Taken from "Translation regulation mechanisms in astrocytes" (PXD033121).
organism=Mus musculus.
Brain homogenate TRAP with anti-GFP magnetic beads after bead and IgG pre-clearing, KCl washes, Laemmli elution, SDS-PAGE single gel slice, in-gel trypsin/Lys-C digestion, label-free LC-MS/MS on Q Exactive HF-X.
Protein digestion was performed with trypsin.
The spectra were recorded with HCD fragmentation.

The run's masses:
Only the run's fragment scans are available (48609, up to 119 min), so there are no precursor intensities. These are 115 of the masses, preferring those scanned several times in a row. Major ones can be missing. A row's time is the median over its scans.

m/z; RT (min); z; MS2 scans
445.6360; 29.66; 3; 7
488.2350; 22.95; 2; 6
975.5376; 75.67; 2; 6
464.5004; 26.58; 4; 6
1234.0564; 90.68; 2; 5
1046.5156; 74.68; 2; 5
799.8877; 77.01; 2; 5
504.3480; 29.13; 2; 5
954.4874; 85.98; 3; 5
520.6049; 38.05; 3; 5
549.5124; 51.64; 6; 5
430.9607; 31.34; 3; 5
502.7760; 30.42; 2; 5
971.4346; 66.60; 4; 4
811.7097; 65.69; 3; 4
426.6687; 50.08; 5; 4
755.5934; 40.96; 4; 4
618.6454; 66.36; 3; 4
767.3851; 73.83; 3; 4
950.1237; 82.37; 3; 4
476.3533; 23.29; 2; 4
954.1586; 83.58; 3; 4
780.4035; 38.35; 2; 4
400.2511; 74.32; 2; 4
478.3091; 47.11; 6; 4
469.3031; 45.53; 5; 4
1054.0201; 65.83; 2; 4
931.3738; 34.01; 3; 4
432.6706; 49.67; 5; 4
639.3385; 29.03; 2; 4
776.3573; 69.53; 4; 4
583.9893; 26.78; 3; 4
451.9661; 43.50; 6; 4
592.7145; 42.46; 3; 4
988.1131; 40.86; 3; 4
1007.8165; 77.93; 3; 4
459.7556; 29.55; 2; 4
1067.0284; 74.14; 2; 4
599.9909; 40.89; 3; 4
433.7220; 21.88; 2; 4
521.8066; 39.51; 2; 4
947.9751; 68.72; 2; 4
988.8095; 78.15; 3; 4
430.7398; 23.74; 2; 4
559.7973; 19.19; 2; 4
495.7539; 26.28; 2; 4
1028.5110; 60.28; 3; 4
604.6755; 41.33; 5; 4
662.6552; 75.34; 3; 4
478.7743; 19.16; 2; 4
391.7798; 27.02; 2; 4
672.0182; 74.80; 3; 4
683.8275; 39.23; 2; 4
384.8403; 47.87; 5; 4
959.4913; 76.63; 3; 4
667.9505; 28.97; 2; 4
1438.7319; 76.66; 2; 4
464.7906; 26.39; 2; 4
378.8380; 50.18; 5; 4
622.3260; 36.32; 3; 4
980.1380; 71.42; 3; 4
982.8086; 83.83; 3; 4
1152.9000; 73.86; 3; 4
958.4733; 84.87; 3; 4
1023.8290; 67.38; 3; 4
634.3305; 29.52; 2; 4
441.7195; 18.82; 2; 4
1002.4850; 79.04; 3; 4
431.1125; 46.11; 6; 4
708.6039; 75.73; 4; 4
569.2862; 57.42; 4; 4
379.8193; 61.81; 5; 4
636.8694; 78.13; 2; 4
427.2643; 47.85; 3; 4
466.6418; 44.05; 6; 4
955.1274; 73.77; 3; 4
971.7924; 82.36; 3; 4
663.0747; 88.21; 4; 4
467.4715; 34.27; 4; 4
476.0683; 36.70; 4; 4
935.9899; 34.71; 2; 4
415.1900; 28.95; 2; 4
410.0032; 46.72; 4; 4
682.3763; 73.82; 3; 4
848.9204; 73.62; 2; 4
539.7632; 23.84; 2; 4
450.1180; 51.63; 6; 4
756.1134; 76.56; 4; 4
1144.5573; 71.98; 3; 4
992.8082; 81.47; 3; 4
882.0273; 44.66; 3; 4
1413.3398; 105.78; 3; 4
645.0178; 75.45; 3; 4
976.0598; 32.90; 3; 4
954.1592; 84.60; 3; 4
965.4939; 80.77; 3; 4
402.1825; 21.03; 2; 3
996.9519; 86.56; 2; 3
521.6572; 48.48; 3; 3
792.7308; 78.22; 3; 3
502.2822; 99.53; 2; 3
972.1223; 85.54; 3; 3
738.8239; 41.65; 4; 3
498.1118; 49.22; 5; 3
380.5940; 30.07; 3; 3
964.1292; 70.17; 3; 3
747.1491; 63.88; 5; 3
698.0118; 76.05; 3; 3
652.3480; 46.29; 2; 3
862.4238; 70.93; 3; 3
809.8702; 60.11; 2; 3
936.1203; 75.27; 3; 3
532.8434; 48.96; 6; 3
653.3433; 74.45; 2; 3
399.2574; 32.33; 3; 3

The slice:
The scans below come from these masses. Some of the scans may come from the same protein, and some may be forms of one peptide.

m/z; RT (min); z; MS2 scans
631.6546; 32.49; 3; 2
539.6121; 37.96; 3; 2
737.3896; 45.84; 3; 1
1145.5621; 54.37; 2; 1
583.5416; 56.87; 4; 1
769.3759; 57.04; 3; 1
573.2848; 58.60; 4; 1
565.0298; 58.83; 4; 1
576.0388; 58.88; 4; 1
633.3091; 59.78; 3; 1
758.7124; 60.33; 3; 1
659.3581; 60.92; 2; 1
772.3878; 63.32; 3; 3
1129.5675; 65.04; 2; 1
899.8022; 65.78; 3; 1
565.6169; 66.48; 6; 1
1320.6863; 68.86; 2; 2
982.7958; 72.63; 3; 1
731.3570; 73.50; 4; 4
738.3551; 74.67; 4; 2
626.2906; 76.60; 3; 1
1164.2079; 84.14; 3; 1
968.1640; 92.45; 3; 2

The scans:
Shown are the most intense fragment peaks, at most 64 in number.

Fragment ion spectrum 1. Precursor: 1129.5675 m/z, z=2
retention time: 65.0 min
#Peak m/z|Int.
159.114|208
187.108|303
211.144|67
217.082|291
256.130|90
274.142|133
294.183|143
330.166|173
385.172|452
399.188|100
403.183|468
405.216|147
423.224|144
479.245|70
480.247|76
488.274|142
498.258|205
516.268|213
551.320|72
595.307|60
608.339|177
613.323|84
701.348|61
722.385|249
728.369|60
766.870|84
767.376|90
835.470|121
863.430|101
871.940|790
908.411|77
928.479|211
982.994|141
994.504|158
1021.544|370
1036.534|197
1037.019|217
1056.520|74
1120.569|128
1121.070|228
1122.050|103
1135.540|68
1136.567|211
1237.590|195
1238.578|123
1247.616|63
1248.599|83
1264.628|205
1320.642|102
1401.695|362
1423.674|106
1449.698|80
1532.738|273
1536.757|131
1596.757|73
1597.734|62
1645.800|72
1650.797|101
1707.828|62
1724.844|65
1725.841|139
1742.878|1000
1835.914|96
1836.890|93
Sequence: SVSELPIMHQDWLNGKEFK
Confidence in the match: confident, 99%
Protein: Ig gamma-1 chain C region secreted form (Ighg1, P01868)
Assigned peaks: a2 at 159.114, b2 at 187.108, int(LP) at 211.144, int(SE) at 217.082, b3-H2O at 256.130, b3 at 274.142, y2 at 294.183, int(SEL) at 330.166, b4-H2O at 385.172, b4 at 403.183, y3-H2O at 405.216, y3 at 423.224, int(PIMH) at 479.245, a5 at 488.274, b5-H2O at 498.258, b5 at 516.268, y4 at 551.320, b6-H2O at 595.307, y5 at 608.339, b6 at 613.323, y11++ at 701.348, y6 at 722.385, y12++ at 766.870, y12++ 13C at 767.376, y7 at 835.470, y14-NH3++ at 863.430, y14++ at 871.940, y15++ at 928.479, b17++ at 982.994, b9 at 994.504, y8 at 1021.544, b18++ at 1056.520, prec-H2O++ at 1120.569, prec-NH3++ at 1121.070, y9 at 1136.567, b11 at 1237.590, y10-NH3 at 1247.616, y10 at 1264.628, y11 at 1401.695, b12 at 1423.674, y12 at 1532.738, b13 at 1536.757, y13 at 1645.800, b14 at 1650.797, b15 at 1707.828, y14-H2O at 1724.844, y14-NH3 at 1725.841, y14 at 1742.878, b16 at 1835.914

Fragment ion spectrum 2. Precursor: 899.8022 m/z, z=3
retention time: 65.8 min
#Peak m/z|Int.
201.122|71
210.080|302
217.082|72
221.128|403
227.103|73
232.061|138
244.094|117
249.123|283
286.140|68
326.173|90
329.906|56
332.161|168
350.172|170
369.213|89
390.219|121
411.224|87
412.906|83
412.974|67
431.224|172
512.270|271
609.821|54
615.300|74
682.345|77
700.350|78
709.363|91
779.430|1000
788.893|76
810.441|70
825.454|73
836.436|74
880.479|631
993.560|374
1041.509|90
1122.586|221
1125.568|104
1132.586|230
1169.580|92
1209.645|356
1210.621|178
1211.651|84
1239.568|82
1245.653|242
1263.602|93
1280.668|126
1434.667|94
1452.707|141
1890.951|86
Sequence: TFTVTEKPEVID[Carbamidomethyl]ASELTPAVTTYK
Confidence in the match: probable, 90%
Protein: Immunoglobulin G-binding protein G (spg, P06654, Streptococcus sp.), a common contaminant
Assigned peaks: int(TV) at 201.122, int(SE) at 217.082, a2 at 221.128, int(PE) at 227.103, int(D[Carbamidomethyl]A) at 244.094, b2 at 249.123, int(ID[Carbamidomethyl]) at 286.140, int(PEV) at 326.173, b3-H2O at 332.161, b3 at 350.172, int(TPAV) at 369.213, y7++ at 390.219, y3 at 411.224, b4-H2O at 431.224, y4 at 512.270, b12-H2O++ at 700.350, b12++ at 709.363, y7 at 779.430, y8 at 880.479, y9 at 993.560, y10 at 1122.586, b10 at 1132.586, y11 at 1209.645, b11 at 1245.653, y12 at 1280.668, y13 at 1452.707, y17 at 1890.951

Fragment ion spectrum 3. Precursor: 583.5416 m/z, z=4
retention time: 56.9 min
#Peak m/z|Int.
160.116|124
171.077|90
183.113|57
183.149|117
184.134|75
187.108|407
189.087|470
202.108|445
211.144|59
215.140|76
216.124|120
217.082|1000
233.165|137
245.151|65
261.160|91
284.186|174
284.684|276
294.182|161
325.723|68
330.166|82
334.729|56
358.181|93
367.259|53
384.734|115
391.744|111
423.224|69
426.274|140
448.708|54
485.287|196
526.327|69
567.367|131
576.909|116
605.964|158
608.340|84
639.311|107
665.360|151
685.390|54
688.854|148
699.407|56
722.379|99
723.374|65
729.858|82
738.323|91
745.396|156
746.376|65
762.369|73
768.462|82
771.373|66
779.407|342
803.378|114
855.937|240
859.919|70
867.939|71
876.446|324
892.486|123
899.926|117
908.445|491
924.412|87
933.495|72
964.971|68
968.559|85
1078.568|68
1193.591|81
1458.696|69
Against scan 1, this peptide measures about 73.02 Da heavier. The peaks in common include scan 1's b2, y2 and y3. Moved by the same mass, divided by the ion's charge: that scan's y12++ to 803.378, y14++ to 908.445.
Sequence: SVSELPIM[Oxidation]HQDWLNGK[Carbamidomethyl]EFK
Confidence in the match: likely, 80%
Runners-up: SVSELPIM[Oxidation]HQDWLNGKE[Carbamidomethyl]FK (unlikely, 5%)
Too few site-determining ions to place the modification firmly.
Protein: Ig gamma-1 chain C region secreted form (Ighg1, P01868)
Assigned peaks for the first candidate: b2 at 187.108, y2 at 294.182, int(SEL) at 330.166, int(PIM[Oxidation]) at 358.181, y3 at 423.224, y14+++ at 605.964, y4 at 608.340, y5 at 665.360, y11++ at 729.858, int(PIM[Oxidation]HQD) at 738.323, y6-NH3 at 762.369, y12-CH4SO++ at 771.373, y6 at 779.407, y12++ at 803.378, y13++ at 859.919, y14-CH4SO++ at 876.446, y7 at 892.486, y14-NH3++ at 899.926, y14++ at 908.445, y8 at 1078.568, y9 at 1193.591, y11 at 1458.696

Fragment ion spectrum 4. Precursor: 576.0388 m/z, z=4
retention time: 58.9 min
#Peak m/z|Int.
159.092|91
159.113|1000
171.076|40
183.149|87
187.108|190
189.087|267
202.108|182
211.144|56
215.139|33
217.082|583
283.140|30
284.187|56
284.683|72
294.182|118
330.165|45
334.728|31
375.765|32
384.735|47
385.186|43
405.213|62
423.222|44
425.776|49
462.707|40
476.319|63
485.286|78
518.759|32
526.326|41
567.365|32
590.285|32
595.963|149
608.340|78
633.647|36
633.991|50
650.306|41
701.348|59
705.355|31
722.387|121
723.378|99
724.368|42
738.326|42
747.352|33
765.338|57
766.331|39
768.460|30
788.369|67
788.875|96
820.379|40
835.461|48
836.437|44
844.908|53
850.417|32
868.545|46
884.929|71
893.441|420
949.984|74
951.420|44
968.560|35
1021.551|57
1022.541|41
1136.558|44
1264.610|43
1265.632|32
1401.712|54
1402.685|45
Sequence: unassigned

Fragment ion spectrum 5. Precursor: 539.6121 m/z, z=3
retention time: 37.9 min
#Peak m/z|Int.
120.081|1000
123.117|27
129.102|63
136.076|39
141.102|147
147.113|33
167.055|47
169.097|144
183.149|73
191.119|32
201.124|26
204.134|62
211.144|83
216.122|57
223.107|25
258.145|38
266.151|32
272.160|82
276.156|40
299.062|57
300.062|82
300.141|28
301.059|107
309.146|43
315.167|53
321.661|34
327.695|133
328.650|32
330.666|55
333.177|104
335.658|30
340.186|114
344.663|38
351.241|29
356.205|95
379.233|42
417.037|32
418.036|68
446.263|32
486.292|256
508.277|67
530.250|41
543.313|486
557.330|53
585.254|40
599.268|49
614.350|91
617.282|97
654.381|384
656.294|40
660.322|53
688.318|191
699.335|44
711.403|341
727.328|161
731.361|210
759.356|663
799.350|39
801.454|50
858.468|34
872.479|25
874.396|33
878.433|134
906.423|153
Sequence: C[Carbamidomethyl]RVNSAAFPAPIE[Carbamidomethyl]K
Confidence in the match: likely, 70%
Protein: Ig gamma-1 chain C region secreted form (Ighg1, P01868), if the peptide is right
Assigned peaks: Imm-F at 120.081, y1-H2O at 129.102, int(PA-CO) at 141.102, y1 at 147.113, int(PA) at 169.097, int(PI-CO) at 183.149, int(PI) at 211.144, int(PAP) at 266.151, y4++ at 272.160, b5-H2O++ at 300.141, b5++ at 309.146, y2-H2O at 315.167, y2 at 333.177, b6-H2O++ at 335.658, b6++ at 344.663, y6++ at 356.205, int(PAPI) at 379.233, y3 at 446.263, b4 at 530.250, y4 at 543.313, b5-H2O at 599.268, y5 at 614.350, b5 at 617.282, a6 at 660.322, b6 at 688.318, y6 at 711.403, a7 at 731.361, b7 at 759.356, y7 at 858.468, a8 at 878.433, b8 at 906.423

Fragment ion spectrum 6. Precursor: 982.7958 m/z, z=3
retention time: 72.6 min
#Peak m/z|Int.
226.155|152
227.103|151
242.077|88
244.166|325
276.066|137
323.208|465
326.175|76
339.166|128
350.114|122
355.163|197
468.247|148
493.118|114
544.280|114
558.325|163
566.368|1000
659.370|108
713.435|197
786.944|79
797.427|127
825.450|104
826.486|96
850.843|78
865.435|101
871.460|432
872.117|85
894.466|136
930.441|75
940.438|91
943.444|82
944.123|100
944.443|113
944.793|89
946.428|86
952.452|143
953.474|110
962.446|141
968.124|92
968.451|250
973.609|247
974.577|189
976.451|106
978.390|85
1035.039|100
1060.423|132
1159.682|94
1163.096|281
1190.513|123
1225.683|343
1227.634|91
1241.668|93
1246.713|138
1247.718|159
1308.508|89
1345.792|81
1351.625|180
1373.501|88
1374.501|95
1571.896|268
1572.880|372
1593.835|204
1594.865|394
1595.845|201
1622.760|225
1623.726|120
Sequence: DC[Carbamidomethyl]GC[Carbamidomethyl]KPC[Carbamidomethyl]IC[Carbamidomethyl]TVPEVSSVFIFPPKPK, carrying an aluminium ion in place of three protons (+23.958 Da) at an undetermined site
Confidence in the match: possible, 40%
Protein: Ig gamma-1 chain C region secreted form (Ighg1, P01868), if the peptide is right
Assigned peaks: y2-H2O at 226.155, y2 at 244.166, b2 at 276.066, int(PPK) at 323.208, b4 at 493.118, y5 at 566.368, y6 at 713.435, b17-H2O++ at 978.390, y18++ at 1035.039, y10 at 1159.682, y21++ at 1227.634, y11 at 1246.713, y11 13C at 1247.718, y12 at 1345.792, y14 at 1595.845

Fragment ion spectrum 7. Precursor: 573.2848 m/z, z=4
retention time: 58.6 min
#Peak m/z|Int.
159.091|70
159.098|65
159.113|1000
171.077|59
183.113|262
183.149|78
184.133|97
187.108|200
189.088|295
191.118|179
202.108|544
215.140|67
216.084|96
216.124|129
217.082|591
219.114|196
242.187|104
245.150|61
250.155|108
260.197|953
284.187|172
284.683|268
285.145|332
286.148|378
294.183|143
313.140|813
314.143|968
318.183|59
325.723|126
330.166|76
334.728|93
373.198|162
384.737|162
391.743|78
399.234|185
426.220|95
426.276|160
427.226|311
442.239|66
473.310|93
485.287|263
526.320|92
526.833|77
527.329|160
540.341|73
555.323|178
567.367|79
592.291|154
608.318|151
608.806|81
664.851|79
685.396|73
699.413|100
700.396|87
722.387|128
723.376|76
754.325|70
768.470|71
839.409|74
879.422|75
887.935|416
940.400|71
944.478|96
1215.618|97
Sequence: SVSELPIMHQDW[Dioxidation]LNGKEFK
Confidence in the match: unlikely, 20%
Runners-up: SVSELPIM[Dioxidation]HQDWLNGKEFK (unlikely, 15%)
Too few site-determining ions to place the modification firmly.
Protein: Ig gamma-1 chain C region secreted form (Ighg1, P01868), if the peptide is right
Assigned peaks for the first candidate: Imm-W at 159.091, a2 at 159.113, b2 at 187.108, y2 at 294.183, y14+++ at 592.291, y6 at 722.387, y13++ at 839.409, y14-NH3++ at 879.422, y14++ at 887.935, y15++ at 944.478

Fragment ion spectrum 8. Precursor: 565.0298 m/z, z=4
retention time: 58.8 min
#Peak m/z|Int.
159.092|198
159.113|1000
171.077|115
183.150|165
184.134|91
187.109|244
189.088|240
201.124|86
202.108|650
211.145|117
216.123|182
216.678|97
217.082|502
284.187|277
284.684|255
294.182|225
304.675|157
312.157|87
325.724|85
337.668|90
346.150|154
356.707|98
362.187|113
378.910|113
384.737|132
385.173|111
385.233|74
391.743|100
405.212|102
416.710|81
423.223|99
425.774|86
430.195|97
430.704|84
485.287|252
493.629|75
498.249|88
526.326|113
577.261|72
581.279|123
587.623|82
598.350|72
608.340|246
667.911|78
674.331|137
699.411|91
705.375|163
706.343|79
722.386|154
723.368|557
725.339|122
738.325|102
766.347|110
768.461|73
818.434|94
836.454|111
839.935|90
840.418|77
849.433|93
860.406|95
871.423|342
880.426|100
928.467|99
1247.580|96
Sequence: SVSELPIM[Oxidation]HQ[Ammonia-loss]DWLNGKEFK
Confidence in the match: unlikely, 20%
Runners-up: SVSELPIMHQ[Ammonia-loss]DW[Oxidation]LNGKEFK (unlikely, 5%)
Too few site-determining ions to place the modification firmly.
Protein: Ig gamma-1 chain C region secreted form (Ighg1, P01868), if the peptide is right
Assigned peaks for the first candidate: Imm-W at 159.092, a2 at 159.113, b2 at 187.109, y2 at 294.182, y5++ at 304.675, b4-H2O at 385.173, y3-H2O at 405.212, y3 at 423.223, b5-H2O at 498.249, y14+++ at 581.279, y5 at 608.340, y6 at 722.386, y12++ at 766.347, y7-NH3 at 818.434, y14++ at 871.423

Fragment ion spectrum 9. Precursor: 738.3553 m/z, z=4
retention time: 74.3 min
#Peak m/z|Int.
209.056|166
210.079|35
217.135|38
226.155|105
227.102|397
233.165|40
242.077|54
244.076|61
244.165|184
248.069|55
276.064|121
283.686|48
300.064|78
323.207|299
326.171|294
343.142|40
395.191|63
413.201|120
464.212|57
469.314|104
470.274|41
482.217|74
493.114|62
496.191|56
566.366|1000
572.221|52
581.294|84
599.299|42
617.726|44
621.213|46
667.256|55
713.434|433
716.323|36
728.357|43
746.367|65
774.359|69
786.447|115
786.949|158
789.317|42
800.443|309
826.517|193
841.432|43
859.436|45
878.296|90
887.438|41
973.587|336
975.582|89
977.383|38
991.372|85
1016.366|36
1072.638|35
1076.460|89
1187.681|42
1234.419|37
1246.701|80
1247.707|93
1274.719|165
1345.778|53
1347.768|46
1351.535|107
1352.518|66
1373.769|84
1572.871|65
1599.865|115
Sequence: DC[Carbamidomethyl]GC[Carbamidomethyl]KPC[Carbamidomethyl]IC[Carbamidomethyl]TVPEVSS[Formyl]VFIFPPKPK
Confidence in the match: probable, 85%
Runners-up: DC[Carbamidomethyl]GC[Carbamidomethyl]KPC[Carbamidomethyl]IC[Carbamidomethyl]TVPEVS[Formyl]SVFIFPPKPK (unlikely, 5%)
Too few site-determining ions to place the modification firmly.
Protein: Ig gamma-1 chain C region secreted form (Ighg1, P01868)
Assigned peaks for the first candidate: y2-H2O at 226.155, int(PE) at 227.102, y2 at 244.165, a2 at 248.069, b2 at 276.064, y5++ at 283.686, int(PPK) at 323.207, int(VPE) at 326.171, int(PEVS) at 413.201, y4 at 469.314, int(FPPK) at 470.274, b4 at 493.114, b8++ at 496.191, y5 at 566.366, b10-H2O++ at 617.726, b5 at 621.213, b11-H2O++ at 667.256, y6 at 713.434, b13++ at 789.317, y14++ at 800.443, y7 at 826.517, b7 at 878.296, y8 at 973.587, b8 at 991.372, y9 at 1072.638, y10 at 1187.681, y11 at 1274.719, b11 at 1351.535, y12 at 1373.769, y14 at 1599.865

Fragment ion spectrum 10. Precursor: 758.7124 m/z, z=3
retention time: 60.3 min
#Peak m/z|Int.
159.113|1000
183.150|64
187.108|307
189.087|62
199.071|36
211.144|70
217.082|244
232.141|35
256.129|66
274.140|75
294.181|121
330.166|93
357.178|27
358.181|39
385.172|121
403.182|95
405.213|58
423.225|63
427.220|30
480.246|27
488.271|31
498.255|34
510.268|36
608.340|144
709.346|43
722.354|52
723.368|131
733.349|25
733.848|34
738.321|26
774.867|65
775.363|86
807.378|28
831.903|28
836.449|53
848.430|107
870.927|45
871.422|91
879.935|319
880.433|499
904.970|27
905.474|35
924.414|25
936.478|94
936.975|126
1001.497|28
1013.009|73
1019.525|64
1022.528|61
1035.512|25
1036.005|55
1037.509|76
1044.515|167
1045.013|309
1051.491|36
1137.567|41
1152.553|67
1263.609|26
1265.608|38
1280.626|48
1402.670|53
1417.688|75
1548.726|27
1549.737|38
Relative to scan 1, the neutral mass is about 15.99 Da heavier. Shared peaks include that scan's b2, b3, b4, y2, y3 and y5. Moved by the same mass, divided by the ion's charge: that scan's y10 to 1280.626, y11 to 1417.688, y11++ to 709.346, y12 to 1548.726, y12++ to 774.867.
Sequence: SVSELPIMHQDW[Oxidation]LNGKEFK
Confidence in the match: confident, 99%
Protein: Ig gamma-1 chain C region secreted form (Ighg1, P01868)
Assigned peaks: a2 at 159.113, int(LP-CO) at 183.150, b2 at 187.108, int(SE-CO) at 189.087, int(SE-H2O) at 199.071, int(LP) at 211.144, int(SE) at 217.082, b3-H2O at 256.129, b3 at 274.140, y2 at 294.181, int(SEL) at 330.166, b4-H2O at 385.172, b4 at 403.182, y3-H2O at 405.213, y3 at 423.225, int(SELP) at 427.220, b5-H2O at 498.255, y8-H2O++ at 510.268, y5 at 608.340, y11++ at 709.346, y12++ at 774.867, y12++ 13C at 775.363, y14-H2O++ at 870.927, y14-NH3++ at 871.422, y14++ at 879.935, y14++ 13C at 880.433, y15++ at 936.478, y15++ 13C at 936.975, y8-H2O at 1019.525, y17-H2O++ at 1035.512, y17-NH3++ at 1036.005, y17++ at 1044.515, y17++ 13C at 1045.013, prec++ at 1137.567, y10-NH3 at 1263.609, y10 at 1280.626, y11 at 1417.688, y12 at 1548.726, y12 13C at 1549.737

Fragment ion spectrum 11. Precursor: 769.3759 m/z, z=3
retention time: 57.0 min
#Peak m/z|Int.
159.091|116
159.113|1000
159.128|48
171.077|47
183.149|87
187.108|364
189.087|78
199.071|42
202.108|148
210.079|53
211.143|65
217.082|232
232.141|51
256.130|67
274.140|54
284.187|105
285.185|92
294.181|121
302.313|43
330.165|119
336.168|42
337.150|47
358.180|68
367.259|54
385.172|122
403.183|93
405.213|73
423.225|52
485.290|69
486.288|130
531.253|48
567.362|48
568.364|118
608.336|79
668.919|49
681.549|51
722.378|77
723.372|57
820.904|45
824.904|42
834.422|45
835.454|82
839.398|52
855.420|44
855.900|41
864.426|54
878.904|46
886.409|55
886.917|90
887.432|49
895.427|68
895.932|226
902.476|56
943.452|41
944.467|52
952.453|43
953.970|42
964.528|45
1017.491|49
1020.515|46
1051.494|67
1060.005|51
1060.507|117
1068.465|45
Against scan 10, the neutral mass is about 31.99 Da heavier. Recurring here: that scan's b2, b3, b4, y2, y3 and y5. Moved by the same mass, divided by the ion's charge: scan 10's y14++ to 895.932, y17++ to 1060.507.
Sequence: SVSELPIM[Oxidation]HQDW[Dioxidation]LNGKEFK
Confidence in the match: likely, 75%
Runners-up: SVSELP[Oxidation]IMHQDW[Dioxidation]LNGKEFK (unlikely, 5%)
Too few site-determining ions to place the modification firmly.
Protein: Ig gamma-1 chain C region secreted form (Ighg1, P01868), if the peptide is right
Assigned peaks for the first candidate: Imm-W at 159.091, a2 at 159.113, int(LP-CO) at 183.149, b2 at 187.108, int(SE-CO) at 189.087, int(SE-H2O) at 199.071, int(LP) at 211.143, int(SE) at 217.082, b3-H2O at 256.130, b3 at 274.140, y2 at 294.181, int(SEL) at 330.165, int(PIM[Oxidation]) at 358.180, b4-H2O at 385.172, b4 at 403.183, y3-H2O at 405.213, y3 at 423.225, y5 at 608.336, y6 at 722.378, b8-H2O at 855.420, y14-H2O++ at 886.917, y14++ at 895.932, y17-H2O++ at 1051.494, y17++ at 1060.507

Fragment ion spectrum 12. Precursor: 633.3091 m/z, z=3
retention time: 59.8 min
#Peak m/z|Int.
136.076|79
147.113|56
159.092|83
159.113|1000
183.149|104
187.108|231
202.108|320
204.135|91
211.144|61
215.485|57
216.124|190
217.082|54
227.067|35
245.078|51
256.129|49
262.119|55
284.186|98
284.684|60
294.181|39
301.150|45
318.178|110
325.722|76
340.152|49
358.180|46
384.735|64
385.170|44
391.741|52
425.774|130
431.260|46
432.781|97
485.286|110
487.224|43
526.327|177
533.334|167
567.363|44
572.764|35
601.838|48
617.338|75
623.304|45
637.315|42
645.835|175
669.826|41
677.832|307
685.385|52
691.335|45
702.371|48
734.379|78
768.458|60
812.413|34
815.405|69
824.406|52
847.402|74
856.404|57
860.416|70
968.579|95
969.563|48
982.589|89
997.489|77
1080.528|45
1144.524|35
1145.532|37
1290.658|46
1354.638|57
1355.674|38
Sequence: SVS[Formyl]ELPIM[Oxidation]HQDWLNGK
Confidence in the match: possible, 60%
Protein: Ig gamma-1 chain C region secreted form (Ighg1, P01868), if the peptide is right
Assigned peaks: y1 at 147.113, Imm-W at 159.092, a2 at 159.113, int(LP-CO) at 183.149, b2 at 187.108, y2 at 204.135, int(LP) at 211.144, int(S[Formyl]E-CO) at 217.082, int(S[Formyl]E-H2O) at 227.067, int(S[Formyl]E) at 245.078, y3-NH3 at 301.150, y3 at 318.178, y6-NH3++ at 358.180, y4 at 431.260, y9++ at 572.764, y5 at 617.338, b6-H2O at 623.304, y11-CH4SO++ at 645.835, y11++ at 677.832, y12-CH4SO++ at 702.371, y12++ at 734.379, y14-CH4SO++ at 824.406, y14-H2O++ at 847.402, y14++ at 856.404, y7 at 860.416, y8 at 997.489, y9-CH4SO at 1080.528, y9 at 1144.524, y9 13C at 1145.532, y11-CH4SO at 1290.658, y11 at 1354.638

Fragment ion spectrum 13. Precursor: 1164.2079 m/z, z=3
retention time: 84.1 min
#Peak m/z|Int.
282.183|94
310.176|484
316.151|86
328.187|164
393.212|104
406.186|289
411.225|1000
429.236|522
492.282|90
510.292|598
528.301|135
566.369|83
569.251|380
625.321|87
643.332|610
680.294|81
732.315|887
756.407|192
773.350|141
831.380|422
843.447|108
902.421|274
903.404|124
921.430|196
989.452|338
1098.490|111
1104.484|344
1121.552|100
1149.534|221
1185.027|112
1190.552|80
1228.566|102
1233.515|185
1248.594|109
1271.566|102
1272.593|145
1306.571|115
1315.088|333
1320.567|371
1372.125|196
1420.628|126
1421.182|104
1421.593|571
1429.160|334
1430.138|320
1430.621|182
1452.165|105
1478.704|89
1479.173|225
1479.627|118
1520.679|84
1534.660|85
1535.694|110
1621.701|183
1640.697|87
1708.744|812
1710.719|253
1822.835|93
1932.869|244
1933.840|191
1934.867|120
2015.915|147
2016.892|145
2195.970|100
Sequence: [Acetyl]-ATLTVDKSSSTAYM[Oxidation]QLNSLTSEDSAVYYC[Carbamidomethyl]AR
Confidence in the match: probable, 90%
Protein: Igh protein (Igh, Q2KHS9)
Assigned peaks: b3-H2O at 310.176, int(TVD) at 316.151, b3 at 328.187, y3 at 406.186, b4-H2O at 411.225, b4 at 429.236, b5-H2O at 510.292, b5 at 528.301, y4 at 569.251, b6-H2O at 625.321, b6 at 643.332, y5 at 732.315, y6 at 831.380, y7 at 902.421, y8 at 989.452, y9 at 1104.484, y10 at 1233.515, y11 at 1320.567, y12 at 1421.593, y13 at 1534.660, y14 at 1621.701

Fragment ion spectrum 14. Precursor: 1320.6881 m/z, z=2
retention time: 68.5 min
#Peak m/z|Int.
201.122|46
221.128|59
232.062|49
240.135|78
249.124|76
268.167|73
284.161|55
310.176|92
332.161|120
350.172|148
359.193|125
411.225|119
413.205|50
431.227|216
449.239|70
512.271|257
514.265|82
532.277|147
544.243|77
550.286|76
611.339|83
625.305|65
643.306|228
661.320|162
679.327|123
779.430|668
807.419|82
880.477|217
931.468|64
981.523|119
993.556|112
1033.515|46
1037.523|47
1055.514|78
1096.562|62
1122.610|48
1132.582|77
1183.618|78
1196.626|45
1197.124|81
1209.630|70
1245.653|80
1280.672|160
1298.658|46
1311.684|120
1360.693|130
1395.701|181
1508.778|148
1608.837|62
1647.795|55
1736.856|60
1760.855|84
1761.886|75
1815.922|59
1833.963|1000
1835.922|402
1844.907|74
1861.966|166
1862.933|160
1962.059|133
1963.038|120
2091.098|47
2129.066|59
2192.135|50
Against scan 2, this peptide measures about 57.02 Da lighter. Recurring here: scan 2's y3, y4, y7, y8, y9, y10, y11 and y12. Shifted by that mass: scan 2's y13 to 1395.701, y17 to 1833.963.
Sequence: TFTVTEKPEVIDASELTPAVTTYK
Confidence in the match: confident, 99%
Protein: Immunoglobulin G-binding protein G (spg, P06654, Streptococcus sp.), a common contaminant
Assigned peaks: int(TV) at 201.122, a2 at 221.128, b2 at 249.124, int(PAV) at 268.167, y2 at 310.176, b3-H2O at 332.161, b3 at 350.172, int(TEK) at 359.193, y3 at 411.225, b4-H2O at 431.227, b4 at 449.239, y4 at 512.271, b5-H2O at 532.277, b5 at 550.286, y5 at 611.339, b6-H2O at 661.320, b6 at 679.327, y7 at 779.430, b7 at 807.419, y8 at 880.477, b17++ at 931.468, y18++ at 981.523, y9 at 993.556, b9 at 1033.515, y19-NH3++ at 1037.523, y20++ at 1096.562, y10 at 1122.610, b10 at 1132.582, y22++ at 1196.626, y22++ 13C at 1197.124, y11 at 1209.630, b11 at 1245.653, y12 at 1280.672, prec-H2O++ at 1311.684, b12 at 1360.693, y13 at 1395.701, y14 at 1508.778, b15 at 1647.795, y17-H2O at 1815.922, y17 at 1833.963, b17-NH3 at 1844.907, b17 at 1861.966, y18 at 1962.059, y19 at 2091.098, b20 at 2129.066, y20 at 2192.135

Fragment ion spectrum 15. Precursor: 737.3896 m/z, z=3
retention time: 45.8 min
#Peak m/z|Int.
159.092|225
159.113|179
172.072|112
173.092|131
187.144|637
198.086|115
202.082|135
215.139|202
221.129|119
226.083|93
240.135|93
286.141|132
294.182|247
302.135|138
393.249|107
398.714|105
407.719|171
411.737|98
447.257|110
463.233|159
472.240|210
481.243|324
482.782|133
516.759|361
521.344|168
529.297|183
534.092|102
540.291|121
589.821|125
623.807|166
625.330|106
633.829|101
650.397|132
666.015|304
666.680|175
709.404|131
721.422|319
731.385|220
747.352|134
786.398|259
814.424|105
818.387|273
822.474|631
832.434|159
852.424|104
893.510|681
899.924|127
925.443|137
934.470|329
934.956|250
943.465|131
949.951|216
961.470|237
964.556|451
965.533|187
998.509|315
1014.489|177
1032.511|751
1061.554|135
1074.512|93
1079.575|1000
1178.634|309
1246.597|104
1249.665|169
Sequence: TLKGETTTEAVDAATAEKVFK
Confidence in the match: confident, 99%
Protein: Immunoglobulin G-binding protein G (spg, P06654, Streptococcus sp.), a common contaminant
Assigned peaks: int(AT) at 173.092, a2 at 187.144, b2 at 215.139, int(AVD) at 286.141, y2 at 294.182, int(TEA) at 302.135, y3 at 393.249, b8-H2O++ at 407.719, y7++ at 411.737, y8++ at 447.257, b9-H2O++ at 472.240, b9++ at 481.243, y9++ at 482.782, b10++ at 516.759, y4 at 521.344, b5 at 529.297, y10++ at 540.291, y11++ at 589.821, b12++ at 623.807, y5 at 650.397, y19+++ at 666.015, y6 at 721.422, b7 at 731.385, b8-H2O at 814.424, y7 at 822.474, b8 at 832.434, y8 at 893.510, y18++ at 934.470, b9-H2O at 943.465, b9 at 961.470, y9 at 964.556, y19++ at 998.509, b10 at 1032.511, y10-H2O at 1061.554, y10 at 1079.575, y11 at 1178.634, b12 at 1246.597, y12 at 1249.665

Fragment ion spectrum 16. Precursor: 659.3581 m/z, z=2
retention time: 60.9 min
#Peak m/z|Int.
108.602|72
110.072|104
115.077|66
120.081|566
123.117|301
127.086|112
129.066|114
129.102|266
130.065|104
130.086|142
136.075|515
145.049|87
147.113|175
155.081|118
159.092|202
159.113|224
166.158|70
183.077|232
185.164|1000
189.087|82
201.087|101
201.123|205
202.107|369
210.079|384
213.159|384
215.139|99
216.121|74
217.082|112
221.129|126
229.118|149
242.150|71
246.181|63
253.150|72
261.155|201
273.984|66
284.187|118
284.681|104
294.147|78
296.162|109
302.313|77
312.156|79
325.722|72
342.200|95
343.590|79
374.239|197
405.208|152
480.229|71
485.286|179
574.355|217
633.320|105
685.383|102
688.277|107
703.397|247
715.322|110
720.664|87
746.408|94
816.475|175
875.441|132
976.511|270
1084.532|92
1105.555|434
Sequence: LVEC[Carbamidomethyl]LETVLNK
Confidence in the match: confident, 99%
Protein: AP-2 complex subunit alpha-1 (Ap2a1, P17426)
Assigned peaks: y1-H2O at 129.102, y1-NH3 at 130.086, y1 at 147.113, a2 at 185.164, b2 at 213.159, y2 at 261.155, b3 at 342.200, y3 at 374.239, y5 at 574.355, y6-H2O at 685.383, y6 at 703.397, y7 at 816.475, y8 at 976.511, y9 at 1105.555

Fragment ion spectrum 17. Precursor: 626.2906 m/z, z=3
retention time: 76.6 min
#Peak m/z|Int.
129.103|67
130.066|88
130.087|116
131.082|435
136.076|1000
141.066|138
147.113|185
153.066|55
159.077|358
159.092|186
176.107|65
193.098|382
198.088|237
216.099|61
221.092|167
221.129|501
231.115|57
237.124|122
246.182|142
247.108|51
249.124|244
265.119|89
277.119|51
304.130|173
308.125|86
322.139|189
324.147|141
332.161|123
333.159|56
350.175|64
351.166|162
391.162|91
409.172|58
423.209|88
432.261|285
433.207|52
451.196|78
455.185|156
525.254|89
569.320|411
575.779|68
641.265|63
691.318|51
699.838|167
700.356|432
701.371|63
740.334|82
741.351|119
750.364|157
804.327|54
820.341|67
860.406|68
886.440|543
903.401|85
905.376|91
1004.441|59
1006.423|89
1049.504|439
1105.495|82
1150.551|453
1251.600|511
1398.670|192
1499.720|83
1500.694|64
Sequence: ASGYSFTNYWMHWVK
Confidence in the match: probable, 95%
Runners-up: ASGYSFNTYWMHWVK (unlikely, 5%)
Two adjacent residues could be the other way round.
Protein: IgG1 heavy chain VDJ region (X5J5F7)
Assigned peaks for the first candidate: y1-H2O at 129.103, y1-NH3 at 130.087, a2 at 131.082, Imm-Y at 136.076, b2-H2O at 141.066, y1 at 147.113, b2 at 159.077, Imm-W at 159.092, int(GY-CO) at 193.098, b3-H2O at 198.088, b3 at 216.099, int(GY) at 221.092, int(FT-CO) at 221.129, int(FT-H2O) at 231.115, y2 at 246.182, int(FT) at 249.124, int(SGY) at 308.125, int(HW) at 324.147, y3 at 432.261, int(WMH) at 455.185, y7++ at 525.254, y4 at 569.320, int(WMHW) at 641.265, y5 at 700.356, y6 at 886.440, y7 at 1049.504

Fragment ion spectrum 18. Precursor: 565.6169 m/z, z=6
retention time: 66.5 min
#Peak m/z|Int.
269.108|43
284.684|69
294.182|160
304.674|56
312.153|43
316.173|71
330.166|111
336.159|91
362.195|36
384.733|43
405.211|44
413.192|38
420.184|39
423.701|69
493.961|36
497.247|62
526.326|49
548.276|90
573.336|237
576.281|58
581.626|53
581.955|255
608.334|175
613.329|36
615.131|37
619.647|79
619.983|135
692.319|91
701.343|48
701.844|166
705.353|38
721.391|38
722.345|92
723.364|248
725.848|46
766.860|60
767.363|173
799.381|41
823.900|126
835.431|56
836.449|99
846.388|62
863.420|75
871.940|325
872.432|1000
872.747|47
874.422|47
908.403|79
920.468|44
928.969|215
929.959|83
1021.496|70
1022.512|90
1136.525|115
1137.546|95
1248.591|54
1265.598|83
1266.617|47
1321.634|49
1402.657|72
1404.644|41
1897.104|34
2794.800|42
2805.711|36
Sequence: [Delta:H(2)C(2)]-EEQINSTFRSVSELPIMHQDWLNGKEFK
Confidence in the match: unlikely, 30%
Protein: a variant or close relative of Ig gamma-1 chain C region secreted form (Ighg1, P01868), if the peptide is right
Assigned peaks: int(MH) at 269.108, y2 at 294.182, y5++ at 304.674, int(SEL-H2O) at 312.153, int(SEL) at 330.166, y3-H2O at 405.211, y14+++ at 581.626, y5 at 608.334, y11++ at 701.343, y6-NH3 at 705.353, y12++ at 766.860, b13++ at 767.363, b14++ at 823.900, b15-H2O++ at 863.420, y14++ at 871.940, b15++ at 872.432, b16-NH3++ at 920.468, b16++ at 928.969

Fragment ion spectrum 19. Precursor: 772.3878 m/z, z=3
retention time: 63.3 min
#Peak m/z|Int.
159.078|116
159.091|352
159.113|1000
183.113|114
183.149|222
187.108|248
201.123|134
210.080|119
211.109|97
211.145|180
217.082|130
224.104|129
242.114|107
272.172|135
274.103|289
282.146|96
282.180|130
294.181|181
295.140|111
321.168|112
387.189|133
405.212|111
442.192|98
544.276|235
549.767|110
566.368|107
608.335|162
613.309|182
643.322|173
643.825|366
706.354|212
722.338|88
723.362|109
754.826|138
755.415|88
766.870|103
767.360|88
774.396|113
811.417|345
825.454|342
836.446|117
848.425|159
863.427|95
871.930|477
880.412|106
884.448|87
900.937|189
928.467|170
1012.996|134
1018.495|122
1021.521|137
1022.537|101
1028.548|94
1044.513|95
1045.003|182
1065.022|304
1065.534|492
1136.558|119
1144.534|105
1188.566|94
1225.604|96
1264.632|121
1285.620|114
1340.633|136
Against scan 1, the neutral mass is about 57.02 Da heavier. Shared peaks include scan 1's b2, y2, y5, y9, y10, y12++, y14++ and y15++.
Sequence: SVSE[Carbamidomethyl]LPIMHQDWLNGKEFK
Confidence in the match: probable, 90%
Protein: Ig gamma-1 chain C region secreted form (Ighg1, P01868)
Assigned peaks: Imm-W at 159.091, a2 at 159.113, b2 at 187.108, y2 at 294.181, int(SE[Carbamidomethyl]L) at 387.189, y3-H2O at 405.212, b4-H2O at 442.192, y5 at 608.335, y12++ at 766.870, y14-NH3++ at 863.427, y14++ at 871.930, y15++ at 928.467, y16-NH3++ at 1012.996, y16++ at 1021.521, y17++ at 1065.022, y9 at 1136.558, y10 at 1264.632

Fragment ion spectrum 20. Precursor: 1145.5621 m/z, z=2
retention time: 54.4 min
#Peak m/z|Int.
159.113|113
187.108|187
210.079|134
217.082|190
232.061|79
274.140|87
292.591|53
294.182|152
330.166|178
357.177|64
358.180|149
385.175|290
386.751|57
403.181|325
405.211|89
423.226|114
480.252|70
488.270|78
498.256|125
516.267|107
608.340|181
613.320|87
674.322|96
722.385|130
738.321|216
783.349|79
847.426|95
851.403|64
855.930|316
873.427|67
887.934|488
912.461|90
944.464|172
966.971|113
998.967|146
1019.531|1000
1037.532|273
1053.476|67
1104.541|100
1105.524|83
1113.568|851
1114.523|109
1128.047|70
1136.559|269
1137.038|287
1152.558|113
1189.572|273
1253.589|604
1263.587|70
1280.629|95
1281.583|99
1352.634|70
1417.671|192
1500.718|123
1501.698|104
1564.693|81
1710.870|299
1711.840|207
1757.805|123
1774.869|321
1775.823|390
Against scan 10, this peptide measures about 15.99 Da heavier. Shared peaks include that scan's b2, b3, b4, y2, y3, y5, y10 and y11. Moved by the same mass, divided by the ion's charge: that scan's y12 to 1564.693, y14++ to 887.934, y15++ to 944.464.
Sequence: SVSELPIM[Oxidation]HQDW[Oxidation]LNGKEFK
Confidence in the match: likely, 75%
Protein: Ig gamma-1 chain C region secreted form (Ighg1, P01868), if the peptide is right
Assigned peaks: a2 at 159.113, b2 at 187.108, int(SE) at 217.082, b3 at 274.140, y2 at 294.182, int(SEL) at 330.166, int(PIM[Oxidation]) at 358.180, b4-H2O at 385.175, b4 at 403.181, y3-H2O at 405.211, y3 at 423.226, a5 at 488.270, b5-H2O at 498.256, b5 at 516.267, y5 at 608.340, b6 at 613.320, y6 at 722.385, int(PIM[Oxidation]HQD) at 738.321, y14-CH4SO++ at 855.930, b8 at 873.427, y14++ at 887.934, y15++ at 944.464, b17++ at 998.967, y8-H2O at 1019.531, y8 at 1037.532, prec-CH4SO++ at 1113.568, prec-H2O++ at 1136.559, prec-NH3++ at 1137.038, y9 at 1152.558, b11 at 1253.589, y10-NH3 at 1263.587, y10 at 1280.629, y11 at 1417.671, y12-CH4SO at 1500.718, y12 at 1564.693, y14-CH4SO at 1710.870, y14-NH3 at 1757.805, y14 at 1774.869

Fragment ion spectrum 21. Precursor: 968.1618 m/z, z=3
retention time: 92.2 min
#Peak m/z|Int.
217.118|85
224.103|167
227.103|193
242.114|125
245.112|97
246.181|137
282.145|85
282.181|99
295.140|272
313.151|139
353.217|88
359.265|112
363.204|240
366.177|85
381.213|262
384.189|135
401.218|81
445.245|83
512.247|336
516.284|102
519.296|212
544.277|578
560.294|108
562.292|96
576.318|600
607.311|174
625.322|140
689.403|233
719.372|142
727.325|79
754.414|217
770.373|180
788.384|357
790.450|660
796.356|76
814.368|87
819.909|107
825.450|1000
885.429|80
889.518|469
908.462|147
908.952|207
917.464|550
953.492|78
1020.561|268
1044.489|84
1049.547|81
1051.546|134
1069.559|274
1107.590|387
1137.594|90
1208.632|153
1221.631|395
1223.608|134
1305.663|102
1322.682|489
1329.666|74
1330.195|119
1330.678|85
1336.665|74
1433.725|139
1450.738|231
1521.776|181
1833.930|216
Sequence: [Acetyl]-TTPPSVYPLAPGSAAQTNSMVTLGC[Carbamidomethyl]LVK
Confidence in the match: likely, 75%
Protein: Ig gamma-1 chain C region secreted form (Ighg1, P01868), if the peptide is right
Assigned peaks: a2 at 217.118, int(PGS-H2O) at 224.103, b2-H2O at 227.103, int(PGS) at 242.114, b2 at 245.112, y2 at 246.181, int(PPS) at 282.145, int(PLA) at 282.181, int(APGS) at 313.151, y3 at 359.265, int(PPSV) at 381.213, int(PGSAA) at 384.189, int(YPLA) at 445.245, int(PGSAAQ) at 512.247, y4 at 519.296, int(PPSVY) at 544.277, y5 at 576.318, b6-H2O at 607.311, b6 at 625.322, y6 at 689.403, b7-H2O at 770.373, b7 at 788.384, y7 at 790.450, b8 at 885.429, y8 at 889.518, y18-H2O++ at 908.462, y18-NH3++ at 908.952, y18++ at 917.464, y9 at 1020.561, y21-NH3++ at 1049.547, b10-H2O at 1051.546, b10 at 1069.559, y10 at 1107.590, y11 at 1221.631, y12-NH3 at 1305.663, y12 at 1322.682, y13-NH3 at 1433.725, y13 at 1450.738, y14 at 1521.776, y18 at 1833.930

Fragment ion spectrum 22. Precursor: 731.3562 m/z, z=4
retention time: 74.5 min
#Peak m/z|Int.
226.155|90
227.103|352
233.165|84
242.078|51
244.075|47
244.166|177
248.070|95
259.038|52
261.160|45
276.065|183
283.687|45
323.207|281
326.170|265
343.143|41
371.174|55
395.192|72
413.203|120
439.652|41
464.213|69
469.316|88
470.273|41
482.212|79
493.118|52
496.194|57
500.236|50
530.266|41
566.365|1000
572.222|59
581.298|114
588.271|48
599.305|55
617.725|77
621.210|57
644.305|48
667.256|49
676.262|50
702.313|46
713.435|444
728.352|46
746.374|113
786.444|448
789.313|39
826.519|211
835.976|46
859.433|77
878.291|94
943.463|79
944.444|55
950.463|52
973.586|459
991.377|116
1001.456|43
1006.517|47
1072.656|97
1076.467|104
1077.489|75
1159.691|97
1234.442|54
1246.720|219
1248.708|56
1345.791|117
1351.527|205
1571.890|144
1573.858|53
Against scan 9, the neutral mass is about 28.00 Da lighter. Shared peaks include that scan's y2, y4, y5, y5++, y6, y7, y8 and y9. Moved by the same mass, divided by the ion's charge: scan 9's y10 to 1159.691, y11 to 1246.720, y12 to 1345.791, y14 to 1571.890, y14++ to 786.444.
Sequence: DC[Carbamidomethyl]GC[Carbamidomethyl]KPC[Carbamidomethyl]IC[Carbamidomethyl]TVPEVSSVFIFPPKPK
Confidence in the match: confident, 99%
Protein: Ig gamma-1 chain C region secreted form (Ighg1, P01868)
Assigned peaks: y2-H2O at 226.155, int(PE) at 227.103, int(FI-CO) at 233.165, y2 at 244.166, a2 at 248.070, int(FI) at 261.160, b2 at 276.065, y5++ at 283.687, int(PPK) at 323.207, int(VPE) at 326.170, int(PC[Carbamidomethyl]I) at 371.174, int(PEVS) at 413.203, b7++ at 439.652, y4 at 469.316, int(FPPK) at 470.273, b4 at 493.118, b8++ at 496.194, int(PEVSS) at 500.236, y5 at 566.365, int(PEVSSV) at 599.305, b10-H2O++ at 617.725, b5 at 621.210, b11-H2O++ at 667.256, b11++ at 676.262, y6 at 713.435, y14++ at 786.444, b13++ at 789.313, y7 at 826.519, y15++ at 835.976, b7 at 878.291, y8 at 973.586, b8 at 991.377, y9 at 1072.656, y10 at 1159.691, b10-H2O at 1234.442, y11 at 1246.720, y12 at 1345.791, b11 at 1351.527, y14 at 1571.890

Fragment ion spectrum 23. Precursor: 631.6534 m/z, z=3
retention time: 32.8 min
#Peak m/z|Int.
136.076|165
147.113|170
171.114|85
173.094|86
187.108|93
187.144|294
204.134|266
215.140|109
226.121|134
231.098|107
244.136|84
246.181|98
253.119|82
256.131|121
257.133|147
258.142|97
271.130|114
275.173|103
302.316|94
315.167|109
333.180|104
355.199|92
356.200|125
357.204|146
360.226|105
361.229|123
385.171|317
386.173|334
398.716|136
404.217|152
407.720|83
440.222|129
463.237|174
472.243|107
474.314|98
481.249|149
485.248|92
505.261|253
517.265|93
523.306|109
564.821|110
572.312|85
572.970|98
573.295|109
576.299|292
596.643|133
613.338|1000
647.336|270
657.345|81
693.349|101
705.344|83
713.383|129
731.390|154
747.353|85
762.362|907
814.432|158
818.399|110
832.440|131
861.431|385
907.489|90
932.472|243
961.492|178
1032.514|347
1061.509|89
Relative to scan 15, this peptide measures about 317.21 Da lighter. The peaks in common include scan 15's b2, b7, b8, b9, b9++ and b10. Moved by the same mass: that scan's y4 to 204.134 (y1 here), y5 to 333.180 (y2 here), y6 to 404.217 (y3 here), y7 to 505.261 (y4 here), y8 to 576.299 (y5 here).
Sequence: TLKGETTTEAVDAATAEK[Carbamidomethyl]
Confidence in the match: possible, 50%
Runners-up: TLKGETTTEAVDAATAE[Carbamidomethyl]K (unlikely, 25%)
Too few site-determining ions to place the modification firmly.
Protein: Immunoglobulin G-binding protein G (spg, P06654, Streptococcus sp.), a common contaminant, if the peptide is right
Assigned peaks for the first candidate: int(AV) at 171.114, int(AT) at 173.094, y1-NH3 at 187.108, a2 at 187.144, y1 at 204.134, b2 at 215.140, int(ET) at 231.098, y2-H2O at 315.167, y2 at 333.180, y3 at 404.217, b8-H2O++ at 407.720, b9-H2O++ at 472.243, b9++ at 481.249, y4 at 505.261, y5 at 576.299, y6 at 647.336, b7-H2O at 713.383, b7 at 731.390, y14++ at 747.353, y7 at 762.362, b8-H2O at 814.432, b8 at 832.440, y8 at 861.431, y9 at 932.472, b9 at 961.492, b10 at 1032.514, y10 at 1061.509

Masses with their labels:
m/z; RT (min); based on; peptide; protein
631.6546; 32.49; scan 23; TLKGETTTEAVDAATAEK[Carbamidomethyl] (uncertain); spg of Streptococcus sp., a contaminant, if the peptide is right
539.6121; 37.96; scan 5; C[Carbamidomethyl]RVNSAAFPAPIE[Carbamidomethyl]K (uncertain); Ighg1, if the peptide is right
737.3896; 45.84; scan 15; TLKGETTTEAVDAATAEKVFK; spg of Streptococcus sp., a contaminant
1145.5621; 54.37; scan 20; SVSELPIM[Oxidation]HQDW[Oxidation]LNGKEFK (uncertain); Ighg1, if the peptide is right
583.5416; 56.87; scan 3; SVSELPIM[Oxidation]HQDWLNGK[Carbamidomethyl]EFK (site uncertain); Ighg1
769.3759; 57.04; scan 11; SVSELPIM[Oxidation]HQDW[Dioxidation]LNGKEFK (uncertain); Ighg1, if the peptide is right
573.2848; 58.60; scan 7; SVSELPIMHQDW[Dioxidation]LNGKEFK (only a guess); Ighg1, if the peptide is right
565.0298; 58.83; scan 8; SVSELPIM[Oxidation]HQ[Ammonia-loss]DWLNGKEFK (only a guess); Ighg1, if the peptide is right
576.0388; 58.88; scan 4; unknown; -
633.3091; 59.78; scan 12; SVS[Formyl]ELPIM[Oxidation]HQDWLNGK (uncertain); Ighg1, if the peptide is right
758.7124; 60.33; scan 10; SVSELPIMHQDW[Oxidation]LNGKEFK; Ighg1
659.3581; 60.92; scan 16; LVEC[Carbamidomethyl]LETVLNK; Ap2a1
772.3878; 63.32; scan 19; SVSE[Carbamidomethyl]LPIMHQDWLNGKEFK; Ighg1
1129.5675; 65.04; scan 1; SVSELPIMHQDWLNGKEFK; Ighg1
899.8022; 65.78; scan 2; TFTVTEKPEVID[Carbamidomethyl]ASELTPAVTTYK; spg of Streptococcus sp., a contaminant
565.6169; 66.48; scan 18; [Delta:H(2)C(2)]-EEQINSTFRSVSELPIMHQDWLNGKEFK (only a guess); a variant or close relative of Ighg1, if the peptide is right
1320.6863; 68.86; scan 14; TFTVTEKPEVIDASELTPAVTTYK; spg of Streptococcus sp., a contaminant
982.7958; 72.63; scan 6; DC[Carbamidomethyl]GC[Carbamidomethyl]KPC[Carbamidomethyl]IC[Carbamidomethyl]TVPEVSSVFIFPPKPK with an aluminium ion in place of three protons (+23.958 Da) (unlocalised) (only a guess); Ighg1, if the peptide is right
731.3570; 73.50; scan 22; DC[Carbamidomethyl]GC[Carbamidomethyl]KPC[Carbamidomethyl]IC[Carbamidomethyl]TVPEVSSVFIFPPKPK; Ighg1
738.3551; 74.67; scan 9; DC[Carbamidomethyl]GC[Carbamidomethyl]KPC[Carbamidomethyl]IC[Carbamidomethyl]TVPEVSS[Formyl]VFIFPPKPK (site uncertain); Ighg1
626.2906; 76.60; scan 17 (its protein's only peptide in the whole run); ASGYSFTNYWMHWVK; IgG1 heavy chain VDJ region (X5J5F7) (rests on one peptide)
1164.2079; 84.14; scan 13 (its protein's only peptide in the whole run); [Acetyl]-ATLTVDKSSSTAYM[Oxidation]QLNSLTSEDSAVYYC[Carbamidomethyl]AR; Igh (rests on one peptide)
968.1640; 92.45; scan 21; [Acetyl]-TTPPSVYPLAPGSAAQTNSMVTLGC[Carbamidomethyl]LVK (uncertain); Ighg1, if the peptide is right

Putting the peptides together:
- Scans 1, 3, 9, 10, 19 and 22: 2 peptides of Ig gamma-1 chain C region secreted form (Ighg1, P01868). These scans cover residues 101-125 and 179-197 of its 324 residues. Scans 5, 6, 7, 8, 11, 12, 18, 20 and 21 may belong here too.
- Scans 2, 14 and 15: 2 peptides of Immunoglobulin G-binding protein G (spg, P06654, Streptococcus sp.), a common contaminant. These scans cover residues 237-257 and 277-300 of its 448 residues. Scan 23 may belong here too.